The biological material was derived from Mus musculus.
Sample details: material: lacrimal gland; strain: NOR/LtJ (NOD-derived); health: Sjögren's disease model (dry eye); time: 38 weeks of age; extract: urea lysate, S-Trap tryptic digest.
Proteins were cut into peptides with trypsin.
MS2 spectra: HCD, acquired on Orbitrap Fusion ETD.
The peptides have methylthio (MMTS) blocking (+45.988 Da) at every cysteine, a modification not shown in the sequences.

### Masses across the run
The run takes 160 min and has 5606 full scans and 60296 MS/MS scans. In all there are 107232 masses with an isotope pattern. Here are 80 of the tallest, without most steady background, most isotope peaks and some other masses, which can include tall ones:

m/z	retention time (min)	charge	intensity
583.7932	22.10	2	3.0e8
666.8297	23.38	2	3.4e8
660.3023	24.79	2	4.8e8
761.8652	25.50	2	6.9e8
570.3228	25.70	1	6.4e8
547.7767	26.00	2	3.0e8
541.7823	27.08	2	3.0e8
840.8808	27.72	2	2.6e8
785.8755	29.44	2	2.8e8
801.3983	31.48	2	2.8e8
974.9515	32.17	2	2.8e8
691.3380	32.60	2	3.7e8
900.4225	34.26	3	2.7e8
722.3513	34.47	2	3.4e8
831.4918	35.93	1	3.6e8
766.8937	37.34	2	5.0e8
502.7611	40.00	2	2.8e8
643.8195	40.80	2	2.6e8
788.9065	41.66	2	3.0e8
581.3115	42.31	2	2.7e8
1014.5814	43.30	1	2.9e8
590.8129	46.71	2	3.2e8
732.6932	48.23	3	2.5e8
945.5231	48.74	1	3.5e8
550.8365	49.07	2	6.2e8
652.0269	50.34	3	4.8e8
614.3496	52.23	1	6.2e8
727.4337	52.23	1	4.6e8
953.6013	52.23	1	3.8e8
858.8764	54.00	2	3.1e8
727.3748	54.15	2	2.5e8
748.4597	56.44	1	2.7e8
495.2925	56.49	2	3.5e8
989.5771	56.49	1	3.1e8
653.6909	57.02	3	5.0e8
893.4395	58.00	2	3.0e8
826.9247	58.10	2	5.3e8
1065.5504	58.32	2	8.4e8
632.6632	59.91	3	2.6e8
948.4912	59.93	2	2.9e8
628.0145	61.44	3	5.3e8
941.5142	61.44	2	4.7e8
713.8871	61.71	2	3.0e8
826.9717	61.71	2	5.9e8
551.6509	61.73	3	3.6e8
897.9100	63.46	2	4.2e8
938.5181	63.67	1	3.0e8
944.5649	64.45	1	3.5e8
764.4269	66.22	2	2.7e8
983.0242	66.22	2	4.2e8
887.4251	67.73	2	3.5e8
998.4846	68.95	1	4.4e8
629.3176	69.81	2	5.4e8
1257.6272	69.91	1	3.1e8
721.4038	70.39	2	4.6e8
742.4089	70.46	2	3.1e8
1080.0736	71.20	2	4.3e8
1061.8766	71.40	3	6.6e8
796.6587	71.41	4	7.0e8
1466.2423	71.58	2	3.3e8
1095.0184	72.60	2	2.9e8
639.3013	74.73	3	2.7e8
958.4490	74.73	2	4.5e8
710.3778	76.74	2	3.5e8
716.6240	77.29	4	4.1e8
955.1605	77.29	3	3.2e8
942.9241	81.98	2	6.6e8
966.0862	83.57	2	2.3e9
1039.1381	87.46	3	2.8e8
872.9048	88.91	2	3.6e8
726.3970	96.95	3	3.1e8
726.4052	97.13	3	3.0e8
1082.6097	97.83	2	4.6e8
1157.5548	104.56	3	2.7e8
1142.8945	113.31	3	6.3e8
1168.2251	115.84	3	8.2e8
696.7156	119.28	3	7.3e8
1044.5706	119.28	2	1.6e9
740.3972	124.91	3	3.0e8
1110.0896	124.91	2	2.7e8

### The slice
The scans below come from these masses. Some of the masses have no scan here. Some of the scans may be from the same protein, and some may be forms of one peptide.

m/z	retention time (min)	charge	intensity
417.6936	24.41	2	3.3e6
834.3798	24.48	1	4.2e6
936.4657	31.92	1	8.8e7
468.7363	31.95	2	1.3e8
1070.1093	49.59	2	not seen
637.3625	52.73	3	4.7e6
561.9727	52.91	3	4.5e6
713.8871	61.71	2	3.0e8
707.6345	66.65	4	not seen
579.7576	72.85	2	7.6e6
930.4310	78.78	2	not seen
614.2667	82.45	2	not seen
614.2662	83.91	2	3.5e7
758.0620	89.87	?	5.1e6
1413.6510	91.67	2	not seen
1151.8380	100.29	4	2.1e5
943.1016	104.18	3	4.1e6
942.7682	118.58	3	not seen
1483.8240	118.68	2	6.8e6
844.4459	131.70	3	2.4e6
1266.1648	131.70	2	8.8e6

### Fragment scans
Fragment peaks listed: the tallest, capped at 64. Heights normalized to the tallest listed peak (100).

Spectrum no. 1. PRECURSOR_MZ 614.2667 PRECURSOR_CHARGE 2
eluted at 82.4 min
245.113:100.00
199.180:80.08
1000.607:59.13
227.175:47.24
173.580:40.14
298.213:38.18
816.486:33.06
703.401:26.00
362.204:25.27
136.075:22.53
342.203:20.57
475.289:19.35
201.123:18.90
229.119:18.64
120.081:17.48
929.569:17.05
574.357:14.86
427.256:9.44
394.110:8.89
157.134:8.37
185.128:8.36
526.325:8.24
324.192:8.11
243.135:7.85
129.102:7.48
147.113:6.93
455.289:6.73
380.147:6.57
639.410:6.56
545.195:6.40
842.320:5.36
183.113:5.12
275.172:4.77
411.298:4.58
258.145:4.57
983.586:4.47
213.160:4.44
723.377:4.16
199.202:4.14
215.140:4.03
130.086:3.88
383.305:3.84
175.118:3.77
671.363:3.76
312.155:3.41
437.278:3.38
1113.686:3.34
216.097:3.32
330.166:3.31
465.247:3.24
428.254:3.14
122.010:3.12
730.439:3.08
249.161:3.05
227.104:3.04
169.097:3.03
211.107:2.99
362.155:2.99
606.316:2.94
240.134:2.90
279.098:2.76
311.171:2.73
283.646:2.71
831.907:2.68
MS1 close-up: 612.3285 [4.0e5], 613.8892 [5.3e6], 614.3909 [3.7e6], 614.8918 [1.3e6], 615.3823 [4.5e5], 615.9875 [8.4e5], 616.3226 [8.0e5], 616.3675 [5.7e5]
Hits:
1. EVLITDYCPE | near certain
Fragment annotation:
136.075 imm(Y)
201.123 a2+
211.107 b2-H2O+
227.104 y2-H2O+
229.119 b2+
245.113 y2+
312.155 int ITD-H2O
324.192 b3-H2O+
330.166 int ITD
342.203 b3+
380.147 int TDY
394.110 y3+
437.278 b4-H2O+
455.289 b4+
671.363 b6+
Probably co-isolated: LIALLEVLSQK (2+), giving y1+ 147.113, b2+ 227.175, y2+ 275.172, b3+ 298.213, y3+ 362.204, b4+ 411.298, y4+ 475.289, y5+ 574.357, y6+ 703.401, y7+ 816.486, y8+ 929.569, y9+ 1000.607, y10+ 1113.686

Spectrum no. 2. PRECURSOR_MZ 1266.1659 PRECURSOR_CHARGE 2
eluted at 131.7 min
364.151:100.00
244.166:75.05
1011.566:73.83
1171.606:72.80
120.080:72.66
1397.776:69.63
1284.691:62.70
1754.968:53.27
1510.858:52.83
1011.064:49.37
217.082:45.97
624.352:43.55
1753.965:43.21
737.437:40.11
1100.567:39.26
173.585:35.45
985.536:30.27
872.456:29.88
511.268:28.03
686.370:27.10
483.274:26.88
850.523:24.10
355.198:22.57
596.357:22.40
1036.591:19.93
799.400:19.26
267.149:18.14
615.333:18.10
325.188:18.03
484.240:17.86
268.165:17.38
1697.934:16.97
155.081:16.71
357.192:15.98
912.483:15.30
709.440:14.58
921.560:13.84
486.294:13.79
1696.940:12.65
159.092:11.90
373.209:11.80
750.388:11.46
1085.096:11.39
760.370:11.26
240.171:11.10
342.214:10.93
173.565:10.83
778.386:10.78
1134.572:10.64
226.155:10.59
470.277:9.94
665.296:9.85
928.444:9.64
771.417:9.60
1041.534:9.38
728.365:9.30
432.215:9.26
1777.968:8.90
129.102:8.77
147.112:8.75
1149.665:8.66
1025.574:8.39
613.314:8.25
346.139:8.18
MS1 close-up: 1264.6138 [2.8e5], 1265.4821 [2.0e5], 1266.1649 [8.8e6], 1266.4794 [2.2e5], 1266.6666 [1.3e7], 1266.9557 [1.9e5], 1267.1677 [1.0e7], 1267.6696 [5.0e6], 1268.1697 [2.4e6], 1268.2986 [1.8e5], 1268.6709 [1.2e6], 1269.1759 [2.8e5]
Hits:
1. TDFFPGLGWLLLADLWAELEPK | near certain
Fragment annotation:
120.080 imm(F)
129.102 y1-H2O+
147.112 y1+
155.081 int PG
159.092 imm(W)
217.082 b2+
226.155 y2-H2O+
244.166 y2+
268.165 int PGL
325.188 int PGLG
346.139 b3-H2O+
355.198 y3-H2O+
357.192 int LGW
364.151 b3+
373.209 y3+
470.277 int LGWL
486.294 y4+
511.268 int PGLGW
615.333 y5+
624.352 int PGLGWL
665.296 b6+
686.370 y6+
750.388 a7+
760.370 b7-H2O+
778.386 b7+
872.456 y7+
985.536 y8+
1011.064 y18++
1011.566 y18++ 13C
1100.567 y9+
1134.572 b10+
1171.606 y10+
1284.691 y11+
1397.776 y12+
1510.858 y13+
1696.940 y14+
1697.934 y14+ 13C
1753.965 y15+
1754.968 y15+ 13C

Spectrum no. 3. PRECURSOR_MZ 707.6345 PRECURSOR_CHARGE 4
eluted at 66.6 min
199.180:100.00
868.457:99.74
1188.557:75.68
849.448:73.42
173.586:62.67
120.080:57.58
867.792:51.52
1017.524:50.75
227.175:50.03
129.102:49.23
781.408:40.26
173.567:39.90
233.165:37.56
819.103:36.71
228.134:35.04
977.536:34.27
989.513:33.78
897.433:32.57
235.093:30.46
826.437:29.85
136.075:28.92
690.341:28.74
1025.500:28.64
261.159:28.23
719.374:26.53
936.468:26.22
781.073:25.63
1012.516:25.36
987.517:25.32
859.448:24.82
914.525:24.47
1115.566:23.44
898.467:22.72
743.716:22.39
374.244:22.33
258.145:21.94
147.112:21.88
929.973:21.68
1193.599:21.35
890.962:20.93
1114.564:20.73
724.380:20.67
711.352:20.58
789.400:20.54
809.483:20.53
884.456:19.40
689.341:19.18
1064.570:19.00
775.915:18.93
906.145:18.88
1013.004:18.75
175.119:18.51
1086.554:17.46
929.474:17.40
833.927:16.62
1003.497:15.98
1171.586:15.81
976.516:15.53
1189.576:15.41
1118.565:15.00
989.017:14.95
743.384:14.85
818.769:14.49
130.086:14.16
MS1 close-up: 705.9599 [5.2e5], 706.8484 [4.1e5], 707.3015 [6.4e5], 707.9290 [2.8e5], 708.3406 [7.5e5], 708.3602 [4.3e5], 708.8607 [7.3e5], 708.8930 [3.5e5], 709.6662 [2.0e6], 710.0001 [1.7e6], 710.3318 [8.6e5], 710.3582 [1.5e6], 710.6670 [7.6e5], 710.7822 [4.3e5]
Hits:
1. LLFILGHGPLTSEQKEKFAELAEEK | near certain
Fragment annotation:
120.080 imm(F)
129.102 y1-H2O+
130.086 y1-NH3+
147.112 y1+
199.180 a2+
227.175 b2+
258.145 y2-H2O+
374.244 b3+
743.384 y20+++
743.716 y20+++ 13C
781.073 y21+++
781.408 y21+++ 13C
789.400 y7+
818.769 y22+++
819.103 y22+++ 13C
867.792 y23+++
936.468 y8+
989.017 y17++
989.513 y17++ 13C
1017.524 y18++
1064.570 y9+
1114.564 y20++
1193.599 y10+

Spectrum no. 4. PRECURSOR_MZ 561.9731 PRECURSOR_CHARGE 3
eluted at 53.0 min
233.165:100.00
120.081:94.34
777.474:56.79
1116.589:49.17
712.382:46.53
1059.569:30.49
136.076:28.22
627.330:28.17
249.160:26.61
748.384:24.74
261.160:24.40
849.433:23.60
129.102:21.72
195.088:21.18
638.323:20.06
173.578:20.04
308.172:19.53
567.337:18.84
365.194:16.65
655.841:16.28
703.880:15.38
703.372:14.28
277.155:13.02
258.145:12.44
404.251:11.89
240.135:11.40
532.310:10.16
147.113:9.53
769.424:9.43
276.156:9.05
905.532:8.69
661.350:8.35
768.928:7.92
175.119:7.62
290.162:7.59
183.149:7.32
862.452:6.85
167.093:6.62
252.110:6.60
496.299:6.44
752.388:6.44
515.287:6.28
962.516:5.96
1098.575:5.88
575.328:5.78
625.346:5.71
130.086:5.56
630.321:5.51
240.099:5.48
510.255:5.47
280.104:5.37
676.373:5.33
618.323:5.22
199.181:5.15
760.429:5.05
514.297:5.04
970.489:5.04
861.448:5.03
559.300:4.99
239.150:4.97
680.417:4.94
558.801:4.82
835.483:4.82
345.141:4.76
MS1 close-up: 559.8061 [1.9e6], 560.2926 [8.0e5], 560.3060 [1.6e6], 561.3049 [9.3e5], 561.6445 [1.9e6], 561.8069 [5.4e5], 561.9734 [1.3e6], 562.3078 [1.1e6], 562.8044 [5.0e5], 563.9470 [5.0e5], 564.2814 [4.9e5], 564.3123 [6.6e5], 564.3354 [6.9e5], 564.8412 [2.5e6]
Hits:
1. FILGHGPLTSEQKEK | near certain
Fragment annotation:
120.081 imm(F)
129.102 y1-H2O+
130.086 y1-NH3+
147.113 y1+
167.093 int GH-CO
195.088 int GH
233.165 a2+
252.110 int GHG
258.145 y2-H2O+
261.160 b2+
276.156 y2+
308.172 int LGH
345.141 int SEQ
365.194 int LGHG
404.251 y3+
514.297 y4-H2O+
515.287 y4-NH3+
532.310 y4+
558.801 y10++
559.300 y10++ 13C
618.323 y11-H2O++
625.346 b6+
627.330 y11++
655.841 y12++
661.350 y5+
703.372 y13-H2O++
703.880 y13-H2O++ 13C
712.382 y13++
748.384 y6+
768.928 y14++
769.424 y14++ 13C
835.483 b8+
849.433 y7+
962.516 y8+
1059.569 y9+
1098.575 y10-H2O+
1116.589 y10+

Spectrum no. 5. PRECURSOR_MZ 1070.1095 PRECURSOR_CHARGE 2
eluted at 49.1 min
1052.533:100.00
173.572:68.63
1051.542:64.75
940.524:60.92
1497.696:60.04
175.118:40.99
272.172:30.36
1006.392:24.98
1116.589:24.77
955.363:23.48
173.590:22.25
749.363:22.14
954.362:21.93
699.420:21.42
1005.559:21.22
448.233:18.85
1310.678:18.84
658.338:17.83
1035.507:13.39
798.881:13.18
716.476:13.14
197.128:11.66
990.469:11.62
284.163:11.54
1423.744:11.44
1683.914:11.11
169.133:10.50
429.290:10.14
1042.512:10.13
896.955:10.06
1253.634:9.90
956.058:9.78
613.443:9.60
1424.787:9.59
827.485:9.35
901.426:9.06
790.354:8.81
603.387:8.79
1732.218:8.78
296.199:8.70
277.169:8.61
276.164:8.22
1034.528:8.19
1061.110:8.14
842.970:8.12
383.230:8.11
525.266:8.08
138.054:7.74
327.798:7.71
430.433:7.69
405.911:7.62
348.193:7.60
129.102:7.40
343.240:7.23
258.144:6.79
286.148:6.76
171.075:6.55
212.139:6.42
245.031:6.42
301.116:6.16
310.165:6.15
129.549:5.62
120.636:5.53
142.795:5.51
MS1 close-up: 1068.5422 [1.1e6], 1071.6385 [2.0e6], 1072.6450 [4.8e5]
Hits:
1. TKLLFILGHGPLTSEQKEK | very likely
Fragment annotation:
129.102 y1-H2O+
212.139 b2-H2O+
258.144 y2-H2O+
343.240 b3+
603.387 b5+
716.476 b6+
1061.110 parent-H2O++
1116.589 y10+
1253.634 y11+
1310.678 y12+
1423.744 y13+
1683.914 y15+

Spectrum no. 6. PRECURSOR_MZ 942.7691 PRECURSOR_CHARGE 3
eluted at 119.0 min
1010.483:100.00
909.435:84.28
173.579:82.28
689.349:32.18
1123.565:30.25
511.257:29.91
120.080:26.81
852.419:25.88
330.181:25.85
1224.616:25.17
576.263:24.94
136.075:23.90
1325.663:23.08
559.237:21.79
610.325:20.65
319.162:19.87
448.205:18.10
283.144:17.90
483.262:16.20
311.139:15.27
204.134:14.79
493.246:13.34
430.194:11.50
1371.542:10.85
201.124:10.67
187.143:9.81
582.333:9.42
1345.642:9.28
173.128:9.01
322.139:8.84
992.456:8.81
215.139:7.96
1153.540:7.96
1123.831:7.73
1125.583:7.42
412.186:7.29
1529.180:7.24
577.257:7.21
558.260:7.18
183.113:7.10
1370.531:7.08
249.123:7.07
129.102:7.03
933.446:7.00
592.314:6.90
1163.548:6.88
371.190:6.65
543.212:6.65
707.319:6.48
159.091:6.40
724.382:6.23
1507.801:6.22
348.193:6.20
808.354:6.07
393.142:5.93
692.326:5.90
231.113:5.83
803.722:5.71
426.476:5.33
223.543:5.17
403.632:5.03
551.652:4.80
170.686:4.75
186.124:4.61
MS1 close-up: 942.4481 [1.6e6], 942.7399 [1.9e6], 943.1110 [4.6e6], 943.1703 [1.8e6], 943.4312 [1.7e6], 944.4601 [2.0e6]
Hits:
1. VTFYVNENGQCSLTTITGYLQEDGK | near certain
Fragment annotation:
120.080 imm(F)
129.102 y1-H2O+
136.075 imm(Y)
173.128 a2+
183.113 b2-H2O+
186.124 y2-H2O+
187.143 int LT-CO
201.124 b2+
204.134 y2+
215.139 int LT
231.113 int TF-H2O
249.123 int TF
283.144 int FY-CO
311.139 int FY
319.162 y3+
322.139 int TGY
330.181 b3-H2O+
348.193 b3+
412.186 int TFY
430.194 y4-H2O+
448.205 y4+
483.262 a4+
493.246 b4-H2O+
511.257 b4+
558.260 y5-H2O+
559.237 y5-NH3+
576.263 y5+
582.333 a5+
592.314 b5-H2O+
610.325 b5+
689.349 y6+
852.419 y7+
909.435 y8+
1010.483 y9+
1123.565 y10+
1224.616 y11+
1325.663 y12+
1371.542 b12-NH3+

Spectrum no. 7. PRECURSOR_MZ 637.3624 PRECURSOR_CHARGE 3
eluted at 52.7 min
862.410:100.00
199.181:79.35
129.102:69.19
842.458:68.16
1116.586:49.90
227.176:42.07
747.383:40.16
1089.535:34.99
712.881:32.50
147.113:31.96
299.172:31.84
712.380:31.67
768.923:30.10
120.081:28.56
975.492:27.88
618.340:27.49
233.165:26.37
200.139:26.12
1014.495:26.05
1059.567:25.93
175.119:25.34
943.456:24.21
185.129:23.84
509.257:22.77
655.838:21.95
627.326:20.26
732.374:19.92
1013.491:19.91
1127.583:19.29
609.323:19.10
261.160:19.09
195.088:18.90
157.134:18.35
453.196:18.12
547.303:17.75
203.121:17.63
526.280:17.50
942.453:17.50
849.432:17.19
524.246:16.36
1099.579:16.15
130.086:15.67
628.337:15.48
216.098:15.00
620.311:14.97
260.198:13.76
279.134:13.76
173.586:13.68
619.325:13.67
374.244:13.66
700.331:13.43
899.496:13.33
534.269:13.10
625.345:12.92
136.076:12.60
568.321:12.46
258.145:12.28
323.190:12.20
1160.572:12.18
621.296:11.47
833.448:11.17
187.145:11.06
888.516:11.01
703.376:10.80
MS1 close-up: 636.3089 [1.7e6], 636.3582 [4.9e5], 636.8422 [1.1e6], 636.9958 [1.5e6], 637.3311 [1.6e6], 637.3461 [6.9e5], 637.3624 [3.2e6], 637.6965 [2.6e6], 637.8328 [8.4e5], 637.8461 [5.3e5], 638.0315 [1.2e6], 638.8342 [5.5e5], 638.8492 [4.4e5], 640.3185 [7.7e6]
Compared with scan 4, the neutral mass is about 226.17 Da heavier. Recurring here: that scan's y1+, y7+, y9+, y10+, y11++, y12++, y13++ and y14++.
Hits:
1. LLFILGHGPLTSEQKEK | near certain
Fragment annotation:
120.081 imm(F)
129.102 y1-H2O+
130.086 y1-NH3+
147.113 y1+
199.181 a2+
227.176 b2+
258.145 y2-H2O+
374.244 b3+
627.326 y11++
655.838 y12++
703.376 y13-H2O++
712.380 y13++
712.881 y13++ 13C
768.923 y14++
833.448 y15-H2O++
842.458 y15++
849.432 y7+
1059.567 y9+
1116.586 y10+
Probably co-isolated: LANIDEAMLQR (2+), giving y1+ 175.119, b2+ 185.129, b3+ 299.172, y4+ 547.303, y5+ 618.340, y6+ 747.383, y7+ 862.410, y8+ 975.492, y9+ 1089.535, y10+ 1160.572

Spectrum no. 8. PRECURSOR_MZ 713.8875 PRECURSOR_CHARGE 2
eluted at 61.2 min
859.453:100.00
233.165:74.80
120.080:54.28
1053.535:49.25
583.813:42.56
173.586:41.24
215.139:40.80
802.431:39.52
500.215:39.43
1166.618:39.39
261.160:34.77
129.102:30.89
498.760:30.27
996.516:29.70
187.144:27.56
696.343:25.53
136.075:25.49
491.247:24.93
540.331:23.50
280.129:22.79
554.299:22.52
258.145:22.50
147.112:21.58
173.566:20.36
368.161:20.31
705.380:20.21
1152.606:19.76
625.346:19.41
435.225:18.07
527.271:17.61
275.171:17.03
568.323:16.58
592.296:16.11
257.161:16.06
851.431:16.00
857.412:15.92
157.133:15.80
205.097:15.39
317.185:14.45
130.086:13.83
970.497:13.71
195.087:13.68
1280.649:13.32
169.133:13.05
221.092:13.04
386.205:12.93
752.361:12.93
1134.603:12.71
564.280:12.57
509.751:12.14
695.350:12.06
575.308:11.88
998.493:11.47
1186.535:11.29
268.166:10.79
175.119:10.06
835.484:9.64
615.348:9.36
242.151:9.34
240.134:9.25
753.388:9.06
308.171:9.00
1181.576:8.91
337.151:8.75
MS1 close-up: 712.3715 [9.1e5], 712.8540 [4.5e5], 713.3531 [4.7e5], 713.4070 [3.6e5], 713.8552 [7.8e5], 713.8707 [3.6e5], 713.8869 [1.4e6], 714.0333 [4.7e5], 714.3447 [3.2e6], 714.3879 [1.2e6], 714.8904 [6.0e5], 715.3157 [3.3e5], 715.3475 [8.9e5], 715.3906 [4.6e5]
Against scan 4, this peptide measures about 257.14 Da lighter. Shared peaks include scan 4's b2+, b6+, b8+ and y1+. Moved by the same mass: scan 4's y4+ to 275.171 (y2+ here), y6+ to 491.247 (y4+ here), y7+ to 592.296 (y5+ here), y8+ to 705.380 (y6+ here), y9+ to 802.431 (y7+ here).
Hits:
1. FILGHGPLTSEQK | near certain
Fragment annotation:
120.080 imm(F)
129.102 y1-H2O+
130.086 y1-NH3+
147.112 y1+
187.144 int LT-CO
195.087 int GH
215.139 int LT
233.165 a2+
257.161 y2-H2O+
258.145 y2-NH3+
261.160 b2+
268.166 int GPL
275.171 y2+
308.171 int LGH
386.205 y3-H2O+
491.247 y4+
498.760 y9++
527.271 y10++
540.331 a5+
568.323 b5+
583.813 y11++
592.296 y5+
625.346 b6+
705.380 y6+
802.431 y7+
835.484 b8+
859.453 y8+
996.516 y9+
1053.535 y10+
1134.603 b11-H2O+
1152.606 b11+
1166.618 y11+

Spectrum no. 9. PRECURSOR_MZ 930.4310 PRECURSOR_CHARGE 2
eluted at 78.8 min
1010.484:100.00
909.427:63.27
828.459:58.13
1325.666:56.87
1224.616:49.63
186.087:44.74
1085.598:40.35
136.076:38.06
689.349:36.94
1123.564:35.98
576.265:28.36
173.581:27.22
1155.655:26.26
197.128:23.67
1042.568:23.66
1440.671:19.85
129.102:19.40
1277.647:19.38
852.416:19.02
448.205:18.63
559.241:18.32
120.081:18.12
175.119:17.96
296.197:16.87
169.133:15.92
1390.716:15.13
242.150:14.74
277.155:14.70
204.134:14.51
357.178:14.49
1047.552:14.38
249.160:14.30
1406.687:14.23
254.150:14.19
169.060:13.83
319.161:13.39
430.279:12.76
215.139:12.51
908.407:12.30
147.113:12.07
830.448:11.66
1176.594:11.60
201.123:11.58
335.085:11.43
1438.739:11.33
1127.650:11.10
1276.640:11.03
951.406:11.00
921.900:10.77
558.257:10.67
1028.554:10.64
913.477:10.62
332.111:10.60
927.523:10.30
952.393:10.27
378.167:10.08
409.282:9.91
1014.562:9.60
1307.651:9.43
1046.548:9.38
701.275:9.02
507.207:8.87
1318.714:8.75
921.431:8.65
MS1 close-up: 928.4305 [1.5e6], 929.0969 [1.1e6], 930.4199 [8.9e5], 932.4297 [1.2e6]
Relative to scan 6, the neutral mass is about 966.44 Da lighter. The peaks in common include scan 6's y5+, y6+, y7+, y8+, y9+, y10+, y11+ and y12+.
Hits:
1. GQCSLTTITGYLQEDGK | near certain
Fragment annotation:
129.102 y1-H2O+
136.076 imm(Y)
147.113 y1+
169.060 b2-NH3+
186.087 b2+
197.128 int LT-H2O
201.123 int SL
204.134 y2+
215.139 int LT
242.150 int LQ
249.160 int YL-CO
277.155 int YL
319.161 y3+
335.085 b3+
448.205 y4+
558.257 y5-H2O+
559.241 y5-NH3+
576.265 y5+
689.349 y6+
852.416 y7+
909.427 y8+
921.431 parent-H2O++
921.900 parent-NH3++
1010.484 y9+
1123.564 y10+
1224.616 y11+
1307.651 y12-H2O+
1325.666 y12+
1438.739 y13+

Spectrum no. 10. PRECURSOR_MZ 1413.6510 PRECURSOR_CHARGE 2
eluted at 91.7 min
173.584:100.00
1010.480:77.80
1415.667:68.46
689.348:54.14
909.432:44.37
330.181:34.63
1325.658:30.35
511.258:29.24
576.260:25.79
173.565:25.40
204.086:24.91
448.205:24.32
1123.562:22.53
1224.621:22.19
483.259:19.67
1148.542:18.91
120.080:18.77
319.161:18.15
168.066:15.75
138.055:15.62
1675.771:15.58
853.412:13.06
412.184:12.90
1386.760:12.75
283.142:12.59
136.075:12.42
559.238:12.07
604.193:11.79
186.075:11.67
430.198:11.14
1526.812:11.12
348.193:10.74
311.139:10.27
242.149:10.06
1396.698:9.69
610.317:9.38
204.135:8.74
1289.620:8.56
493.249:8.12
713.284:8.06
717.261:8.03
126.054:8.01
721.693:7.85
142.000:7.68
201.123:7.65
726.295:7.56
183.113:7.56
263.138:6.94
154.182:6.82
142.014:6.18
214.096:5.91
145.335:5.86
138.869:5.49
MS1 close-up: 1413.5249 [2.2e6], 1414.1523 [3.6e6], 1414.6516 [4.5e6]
The same neutral mass as scan 6, at another charge, but 27 min earlier. The peaks in common include scan 6's y4+, y5+, y6+, y8+, y9+, y10+, y11+ and y12+.
Hits:
1. VTFYVNENGQCSLTTITGYLQEDGK | near certain
Fragment annotation:
120.080 imm(F)
136.075 imm(Y)
183.113 b2-H2O+
201.123 b2+
204.135 y2+
242.149 int LQ
263.138 int YV
283.142 int FY-CO
311.139 int FY
319.161 y3+
330.181 b3-H2O+
348.193 b3+
412.184 int TFY
430.198 y4-H2O+
448.205 y4+
483.259 a4+
493.249 b4-H2O+
511.258 b4+
559.238 y5-NH3+
576.260 y5+
610.317 b5+
689.348 y6+
853.412 b7+
909.432 y8+
1010.480 y9+
1123.562 y10+
1224.621 y11+
1325.658 y12+

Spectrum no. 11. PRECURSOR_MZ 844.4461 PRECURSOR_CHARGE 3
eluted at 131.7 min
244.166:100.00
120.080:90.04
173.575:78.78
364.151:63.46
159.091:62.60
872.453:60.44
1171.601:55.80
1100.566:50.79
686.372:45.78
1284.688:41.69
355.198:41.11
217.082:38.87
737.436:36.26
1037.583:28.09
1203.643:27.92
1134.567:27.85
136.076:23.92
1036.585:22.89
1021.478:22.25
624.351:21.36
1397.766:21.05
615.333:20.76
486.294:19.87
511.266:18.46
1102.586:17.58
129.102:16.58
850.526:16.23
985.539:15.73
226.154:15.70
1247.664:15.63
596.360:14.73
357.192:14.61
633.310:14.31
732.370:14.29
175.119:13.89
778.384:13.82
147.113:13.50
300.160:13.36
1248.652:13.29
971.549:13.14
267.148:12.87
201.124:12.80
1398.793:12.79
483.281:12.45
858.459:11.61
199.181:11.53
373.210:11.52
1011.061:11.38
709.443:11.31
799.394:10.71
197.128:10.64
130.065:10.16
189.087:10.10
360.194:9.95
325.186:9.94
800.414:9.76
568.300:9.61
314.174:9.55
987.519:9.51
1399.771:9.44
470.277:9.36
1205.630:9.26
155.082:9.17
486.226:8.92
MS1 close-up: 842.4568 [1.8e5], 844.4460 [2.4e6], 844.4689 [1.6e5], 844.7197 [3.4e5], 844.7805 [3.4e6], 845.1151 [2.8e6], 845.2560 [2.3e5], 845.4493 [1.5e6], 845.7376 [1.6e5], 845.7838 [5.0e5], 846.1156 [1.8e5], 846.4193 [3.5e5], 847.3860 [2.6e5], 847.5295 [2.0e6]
The same neutral mass as scan 2, in a different charge state and at about the same time. Recurring here: that scan's y6+, y7+, y8+, y9+, y10+, y11+, y12+ and y18++.
Hits:
1. TDFFPGLGWLLLADLWAELEPK | near certain
Fragment annotation:
120.080 imm(F)
129.102 y1-H2O+
147.113 y1+
155.082 int PG
159.091 imm(W)
189.087 a2+
217.082 b2+
226.154 y2-H2O+
244.166 y2+
314.174 int AEL
325.186 int PGLG
355.198 y3-H2O+
357.192 int LGW
364.151 b3+
373.210 y3+
470.277 int LGWL
486.294 y4+
511.266 int PGLGW
615.333 y5+
624.351 int PGLGWL
686.372 y6+
778.384 b7+
872.453 y7+
985.539 y8+
1011.061 y18++
1021.478 b9+
1100.566 y9+
1134.567 b10+
1171.601 y10+
1247.664 b11+
1284.688 y11+
1397.766 y12+

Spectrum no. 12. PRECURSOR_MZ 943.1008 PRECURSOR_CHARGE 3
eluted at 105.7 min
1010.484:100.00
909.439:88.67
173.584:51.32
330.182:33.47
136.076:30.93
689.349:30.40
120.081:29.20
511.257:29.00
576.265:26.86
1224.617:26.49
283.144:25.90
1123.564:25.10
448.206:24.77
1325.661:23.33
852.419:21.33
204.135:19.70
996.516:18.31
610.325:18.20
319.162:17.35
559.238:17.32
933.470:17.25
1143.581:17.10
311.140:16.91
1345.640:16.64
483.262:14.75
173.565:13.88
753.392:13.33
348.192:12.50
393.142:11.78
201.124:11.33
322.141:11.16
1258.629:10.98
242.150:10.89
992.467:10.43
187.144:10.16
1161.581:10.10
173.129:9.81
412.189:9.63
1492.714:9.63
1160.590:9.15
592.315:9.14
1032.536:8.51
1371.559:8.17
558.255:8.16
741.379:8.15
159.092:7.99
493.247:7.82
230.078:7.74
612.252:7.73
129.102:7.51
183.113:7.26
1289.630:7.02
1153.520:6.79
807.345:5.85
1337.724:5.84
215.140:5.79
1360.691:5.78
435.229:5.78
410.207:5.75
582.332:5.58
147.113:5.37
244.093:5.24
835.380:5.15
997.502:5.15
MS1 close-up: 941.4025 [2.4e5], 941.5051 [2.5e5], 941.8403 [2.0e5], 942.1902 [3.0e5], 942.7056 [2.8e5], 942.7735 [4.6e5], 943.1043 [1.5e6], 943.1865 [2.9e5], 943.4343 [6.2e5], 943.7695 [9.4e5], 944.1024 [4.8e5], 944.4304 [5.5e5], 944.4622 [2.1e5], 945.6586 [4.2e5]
Relative to scan 10, this peptide measures about 0.99 Da heavier. The peaks in common include that scan's y4+, y5+, y6+, y8+, y9+, y10+, y11+ and y12+.
Hits:
1. VTFYVNEN[Deamidated]GQCSLTTITGYLQEDGK | likely
2. VTFYVN[Deamidated]ENGQCSLTTITGYLQEDGK | long shot
3. VTFYVNENGQCSLTTITGYLQEDGK selected as M+1 | long shot
4. VTFYVNENGQ[Deamidated]CSLTTITGYLQEDGK | long shot
Fragment annotation (top candidate):
120.081 imm(F)
129.102 y1-H2O+
136.076 imm(Y)
147.113 y1+
173.129 a2+
183.113 b2-H2O+
187.144 int LT-CO
201.124 b2+
204.135 y2+
215.140 int LT
242.150 int LQ
244.093 int NE
283.144 int FY-CO
311.140 int FY
319.162 y3+
322.141 int TGY
330.182 b3-H2O+
348.192 b3+
410.207 int FYV
412.189 int TFY
448.206 y4+
483.262 a4+
493.247 b4-H2O+
511.257 b4+
558.255 y5-H2O+
559.238 y5-NH3+
576.265 y5+
582.332 a5+
592.315 b5-H2O+
610.325 b5+
689.349 y6+
835.380 y7-NH3+
852.419 y7+
909.439 y8+
992.467 y9-H2O+
1010.484 y9+
1123.564 y10+
1153.520 b10+
1224.617 y11+
1325.661 y12+

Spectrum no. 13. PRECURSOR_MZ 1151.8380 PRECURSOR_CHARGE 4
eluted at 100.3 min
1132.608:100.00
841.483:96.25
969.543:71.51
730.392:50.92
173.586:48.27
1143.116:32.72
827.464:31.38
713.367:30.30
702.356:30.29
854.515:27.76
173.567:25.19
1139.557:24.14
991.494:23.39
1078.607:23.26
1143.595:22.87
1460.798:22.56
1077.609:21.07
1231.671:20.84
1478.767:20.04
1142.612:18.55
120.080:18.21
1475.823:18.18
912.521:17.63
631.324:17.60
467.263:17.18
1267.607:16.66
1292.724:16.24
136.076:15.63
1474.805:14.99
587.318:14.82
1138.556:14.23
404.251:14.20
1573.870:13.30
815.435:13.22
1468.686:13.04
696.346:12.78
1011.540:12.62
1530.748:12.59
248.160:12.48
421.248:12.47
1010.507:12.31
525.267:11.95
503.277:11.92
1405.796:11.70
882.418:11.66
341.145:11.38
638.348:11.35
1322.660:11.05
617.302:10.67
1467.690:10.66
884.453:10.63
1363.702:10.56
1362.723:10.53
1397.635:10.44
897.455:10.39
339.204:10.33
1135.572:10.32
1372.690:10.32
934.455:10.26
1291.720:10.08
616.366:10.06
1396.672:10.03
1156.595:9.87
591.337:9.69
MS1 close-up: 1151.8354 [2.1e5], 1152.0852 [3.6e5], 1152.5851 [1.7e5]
Hits:
1. LNQQFVPFTQLDLSYLQQEAYDRDFLAQVYGAPQLQVEK selected as M+1 | very likely
Fragment annotation:
120.080 imm(F)
136.076 imm(Y)
339.204 int PQL
421.248 y7++
467.263 int PQLQ
587.318 int PFTQL
616.366 y5+
631.324 b5+
713.367 b6-NH3+
730.392 b6+
841.483 y7+
912.521 y8+
969.543 y9+
991.494 y25+++
1132.608 y10+
1231.671 y11+
1530.748 b25++

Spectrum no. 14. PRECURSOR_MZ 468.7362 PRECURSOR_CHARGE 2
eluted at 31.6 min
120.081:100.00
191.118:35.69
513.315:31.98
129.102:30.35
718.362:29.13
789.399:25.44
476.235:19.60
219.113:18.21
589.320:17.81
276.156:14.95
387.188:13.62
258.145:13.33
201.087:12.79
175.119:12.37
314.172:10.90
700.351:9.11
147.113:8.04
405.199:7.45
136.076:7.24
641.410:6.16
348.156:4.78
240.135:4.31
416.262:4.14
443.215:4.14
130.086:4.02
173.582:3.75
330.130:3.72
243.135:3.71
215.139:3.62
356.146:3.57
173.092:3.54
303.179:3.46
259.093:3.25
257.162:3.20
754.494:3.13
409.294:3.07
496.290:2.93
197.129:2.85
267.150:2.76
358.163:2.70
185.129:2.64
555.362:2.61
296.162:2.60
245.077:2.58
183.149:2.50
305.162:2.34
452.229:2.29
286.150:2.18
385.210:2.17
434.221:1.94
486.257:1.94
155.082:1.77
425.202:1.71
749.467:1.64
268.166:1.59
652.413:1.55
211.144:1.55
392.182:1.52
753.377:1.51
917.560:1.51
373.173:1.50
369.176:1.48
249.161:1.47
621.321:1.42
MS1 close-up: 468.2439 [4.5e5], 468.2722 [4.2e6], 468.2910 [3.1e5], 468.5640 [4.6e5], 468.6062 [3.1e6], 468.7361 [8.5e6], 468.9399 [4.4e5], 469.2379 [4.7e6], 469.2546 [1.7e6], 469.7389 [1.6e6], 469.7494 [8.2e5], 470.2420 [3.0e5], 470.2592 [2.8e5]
Hits:
1. FAELAEEK | near certain
Fragment annotation:
120.081 imm(F)
129.102 y1-H2O+
130.086 y1-NH3+
147.113 y1+
173.092 int AE-CO
185.129 int LA
191.118 a2+
201.087 int AE
215.139 int EL-CO
219.113 b2+
243.135 int EL
258.145 y2-H2O+
259.093 int EE
276.156 y2+
296.162 int AEL-H2O
314.172 int AEL
330.130 int AEE
348.156 b3+
385.210 int AELA
387.188 y3-H2O+
405.199 y3+
443.215 int ELAE
476.235 y4+
589.320 y5+
700.351 y6-H2O+
718.362 y6+
789.399 y7+

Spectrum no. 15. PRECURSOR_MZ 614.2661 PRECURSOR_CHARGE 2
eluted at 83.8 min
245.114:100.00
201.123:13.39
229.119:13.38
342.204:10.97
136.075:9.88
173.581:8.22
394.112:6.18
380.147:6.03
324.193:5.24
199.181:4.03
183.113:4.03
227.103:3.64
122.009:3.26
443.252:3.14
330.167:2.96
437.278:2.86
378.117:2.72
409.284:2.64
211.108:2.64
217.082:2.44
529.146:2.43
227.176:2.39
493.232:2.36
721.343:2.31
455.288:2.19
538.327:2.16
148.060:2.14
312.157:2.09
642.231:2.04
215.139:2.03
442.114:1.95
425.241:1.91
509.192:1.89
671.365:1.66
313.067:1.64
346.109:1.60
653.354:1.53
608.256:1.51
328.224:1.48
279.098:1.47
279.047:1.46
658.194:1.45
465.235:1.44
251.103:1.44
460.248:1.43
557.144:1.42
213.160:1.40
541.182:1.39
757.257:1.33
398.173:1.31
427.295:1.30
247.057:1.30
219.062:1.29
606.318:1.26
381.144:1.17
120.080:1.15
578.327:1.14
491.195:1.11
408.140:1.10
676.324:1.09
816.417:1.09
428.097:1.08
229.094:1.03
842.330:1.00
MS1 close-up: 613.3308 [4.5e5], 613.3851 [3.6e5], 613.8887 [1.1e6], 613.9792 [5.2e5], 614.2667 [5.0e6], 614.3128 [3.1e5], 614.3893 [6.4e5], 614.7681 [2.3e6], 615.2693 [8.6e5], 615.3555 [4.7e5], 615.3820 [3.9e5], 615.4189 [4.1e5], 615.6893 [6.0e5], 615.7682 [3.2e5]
Same precursor as scan 1. Shared peaks include scan 1's b2+, b3+, b4+, b6+, y2+ and y3+.
Hits:
1. EVLITDYCPE | near certain
Fragment annotation:
136.075 imm(Y)
148.060 y1+
199.181 int LI-CO
201.123 a2+
211.108 b2-H2O+
213.160 int VL
215.139 int IT
217.082 int TD
219.062 int CP-CO
227.103 y2-H2O+
227.176 int LI
229.119 b2+
245.114 y2+
247.057 int CP
251.103 int DY-CO
279.098 int DY
312.157 int ITD-H2O
313.067 int YC
324.193 b3-H2O+
328.224 int LIT
330.167 int ITD
342.204 b3+
380.147 int TDY
394.112 y3+
427.295 a4+
428.097 int DYC
437.278 b4-H2O+
443.252 int LITD
455.288 b4+
493.232 int ITDY
529.146 int TDYC
538.327 b5-H2O+
653.354 b6-H2O+
671.365 b6+
816.417 b7-H2O+

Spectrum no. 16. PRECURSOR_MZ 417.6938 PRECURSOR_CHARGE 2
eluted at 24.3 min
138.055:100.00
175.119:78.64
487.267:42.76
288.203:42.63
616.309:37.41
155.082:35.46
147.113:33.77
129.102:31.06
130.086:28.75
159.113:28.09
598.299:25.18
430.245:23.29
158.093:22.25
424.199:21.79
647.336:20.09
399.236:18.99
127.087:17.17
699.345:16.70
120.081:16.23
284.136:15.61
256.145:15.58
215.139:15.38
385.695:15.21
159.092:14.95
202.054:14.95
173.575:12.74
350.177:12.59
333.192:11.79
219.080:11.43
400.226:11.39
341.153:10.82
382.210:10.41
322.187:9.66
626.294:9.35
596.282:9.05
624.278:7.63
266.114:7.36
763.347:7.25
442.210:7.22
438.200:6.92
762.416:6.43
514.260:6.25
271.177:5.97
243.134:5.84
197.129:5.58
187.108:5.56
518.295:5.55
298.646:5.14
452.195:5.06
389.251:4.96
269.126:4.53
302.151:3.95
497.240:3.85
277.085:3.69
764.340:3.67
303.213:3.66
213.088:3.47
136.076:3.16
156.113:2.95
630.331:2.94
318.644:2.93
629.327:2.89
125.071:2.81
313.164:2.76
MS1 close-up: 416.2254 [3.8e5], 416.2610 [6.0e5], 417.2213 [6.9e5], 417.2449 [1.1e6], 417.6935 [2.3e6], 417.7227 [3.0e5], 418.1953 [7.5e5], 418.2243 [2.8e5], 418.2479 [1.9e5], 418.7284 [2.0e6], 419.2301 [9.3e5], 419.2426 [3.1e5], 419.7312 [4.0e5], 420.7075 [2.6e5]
Hits:
1. AM[Oxidation]EGPWK | near certain
Fragment annotation:
129.102 y1-H2O+
130.086 y1-NH3+
147.113 y1+
155.082 b2-CH4SO+
159.092 imm(W)
219.080 b2+
333.192 y2+
385.695 parent-CH4SO++
430.245 y3+
438.200 b5-CH4SO+
487.267 y4+
598.299 y5-H2O+
616.309 y5+
624.278 b6-CH4SO+
699.345 y6-CH4SO+
763.347 y6+

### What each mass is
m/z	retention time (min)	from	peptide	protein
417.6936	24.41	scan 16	AM[Oxidation]EGPWK	Obp1a
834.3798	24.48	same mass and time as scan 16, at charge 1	AM[Oxidation]EGPWK	Obp1a
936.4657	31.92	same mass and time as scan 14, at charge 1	FAELAEEK	Obp1a
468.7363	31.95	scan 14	FAELAEEK	Obp1a
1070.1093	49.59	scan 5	TKLLFILGHGPLTSEQKEK	Obp1a
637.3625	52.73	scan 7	LLFILGHGPLTSEQKEK	Obp1a
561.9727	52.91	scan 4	FILGHGPLTSEQKEK	Obp1a
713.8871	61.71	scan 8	FILGHGPLTSEQK	Obp1a
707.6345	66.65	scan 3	LLFILGHGPLTSEQKEKFAELAEEK	Obp1a
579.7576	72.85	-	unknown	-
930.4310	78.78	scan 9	GQCSLTTITGYLQEDGK	Obp1a
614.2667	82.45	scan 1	EVLITDYCPE	Obp1a
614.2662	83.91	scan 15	EVLITDYCPE	Obp1a
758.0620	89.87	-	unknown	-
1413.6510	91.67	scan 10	VTFYVNENGQCSLTTITGYLQEDGK	Obp1a
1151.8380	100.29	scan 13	LNQQFVPFTQLDLSYLQQEAYDRDFLAQVYGAPQLQVEK selected as M+1	Mgat1
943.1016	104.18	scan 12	VTFYVNEN[Deamidated]GQCSLTTITGYLQEDGK (modification uncertain)	Obp1a
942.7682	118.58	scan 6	VTFYVNENGQCSLTTITGYLQEDGK	Obp1a
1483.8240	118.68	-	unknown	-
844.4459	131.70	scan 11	TDFFPGLGWLLLADLWAELEPK	Mgat1
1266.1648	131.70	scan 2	TDFFPGLGWLLLADLWAELEPK	Mgat1

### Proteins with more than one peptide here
- Scans 1, 3, 4, 5, 6, 7, 8, 9, 10, 12, 14, 15 and 16: 10 peptides of Odorant-binding protein 1a (Obp1a, Q9D3H2). These scans cover residues 17-23, 59-83, 119-145 and 154-163 of its 163 residues.
- Scans 2, 11 and 13: 2 peptides of Alpha-1,3-mannosyl-glycoprotein 2-beta-N-acetylglucosaminyltransferase (Mgat1, P27808). These scans cover residues 263-284 and 336-374 of its 447 residues.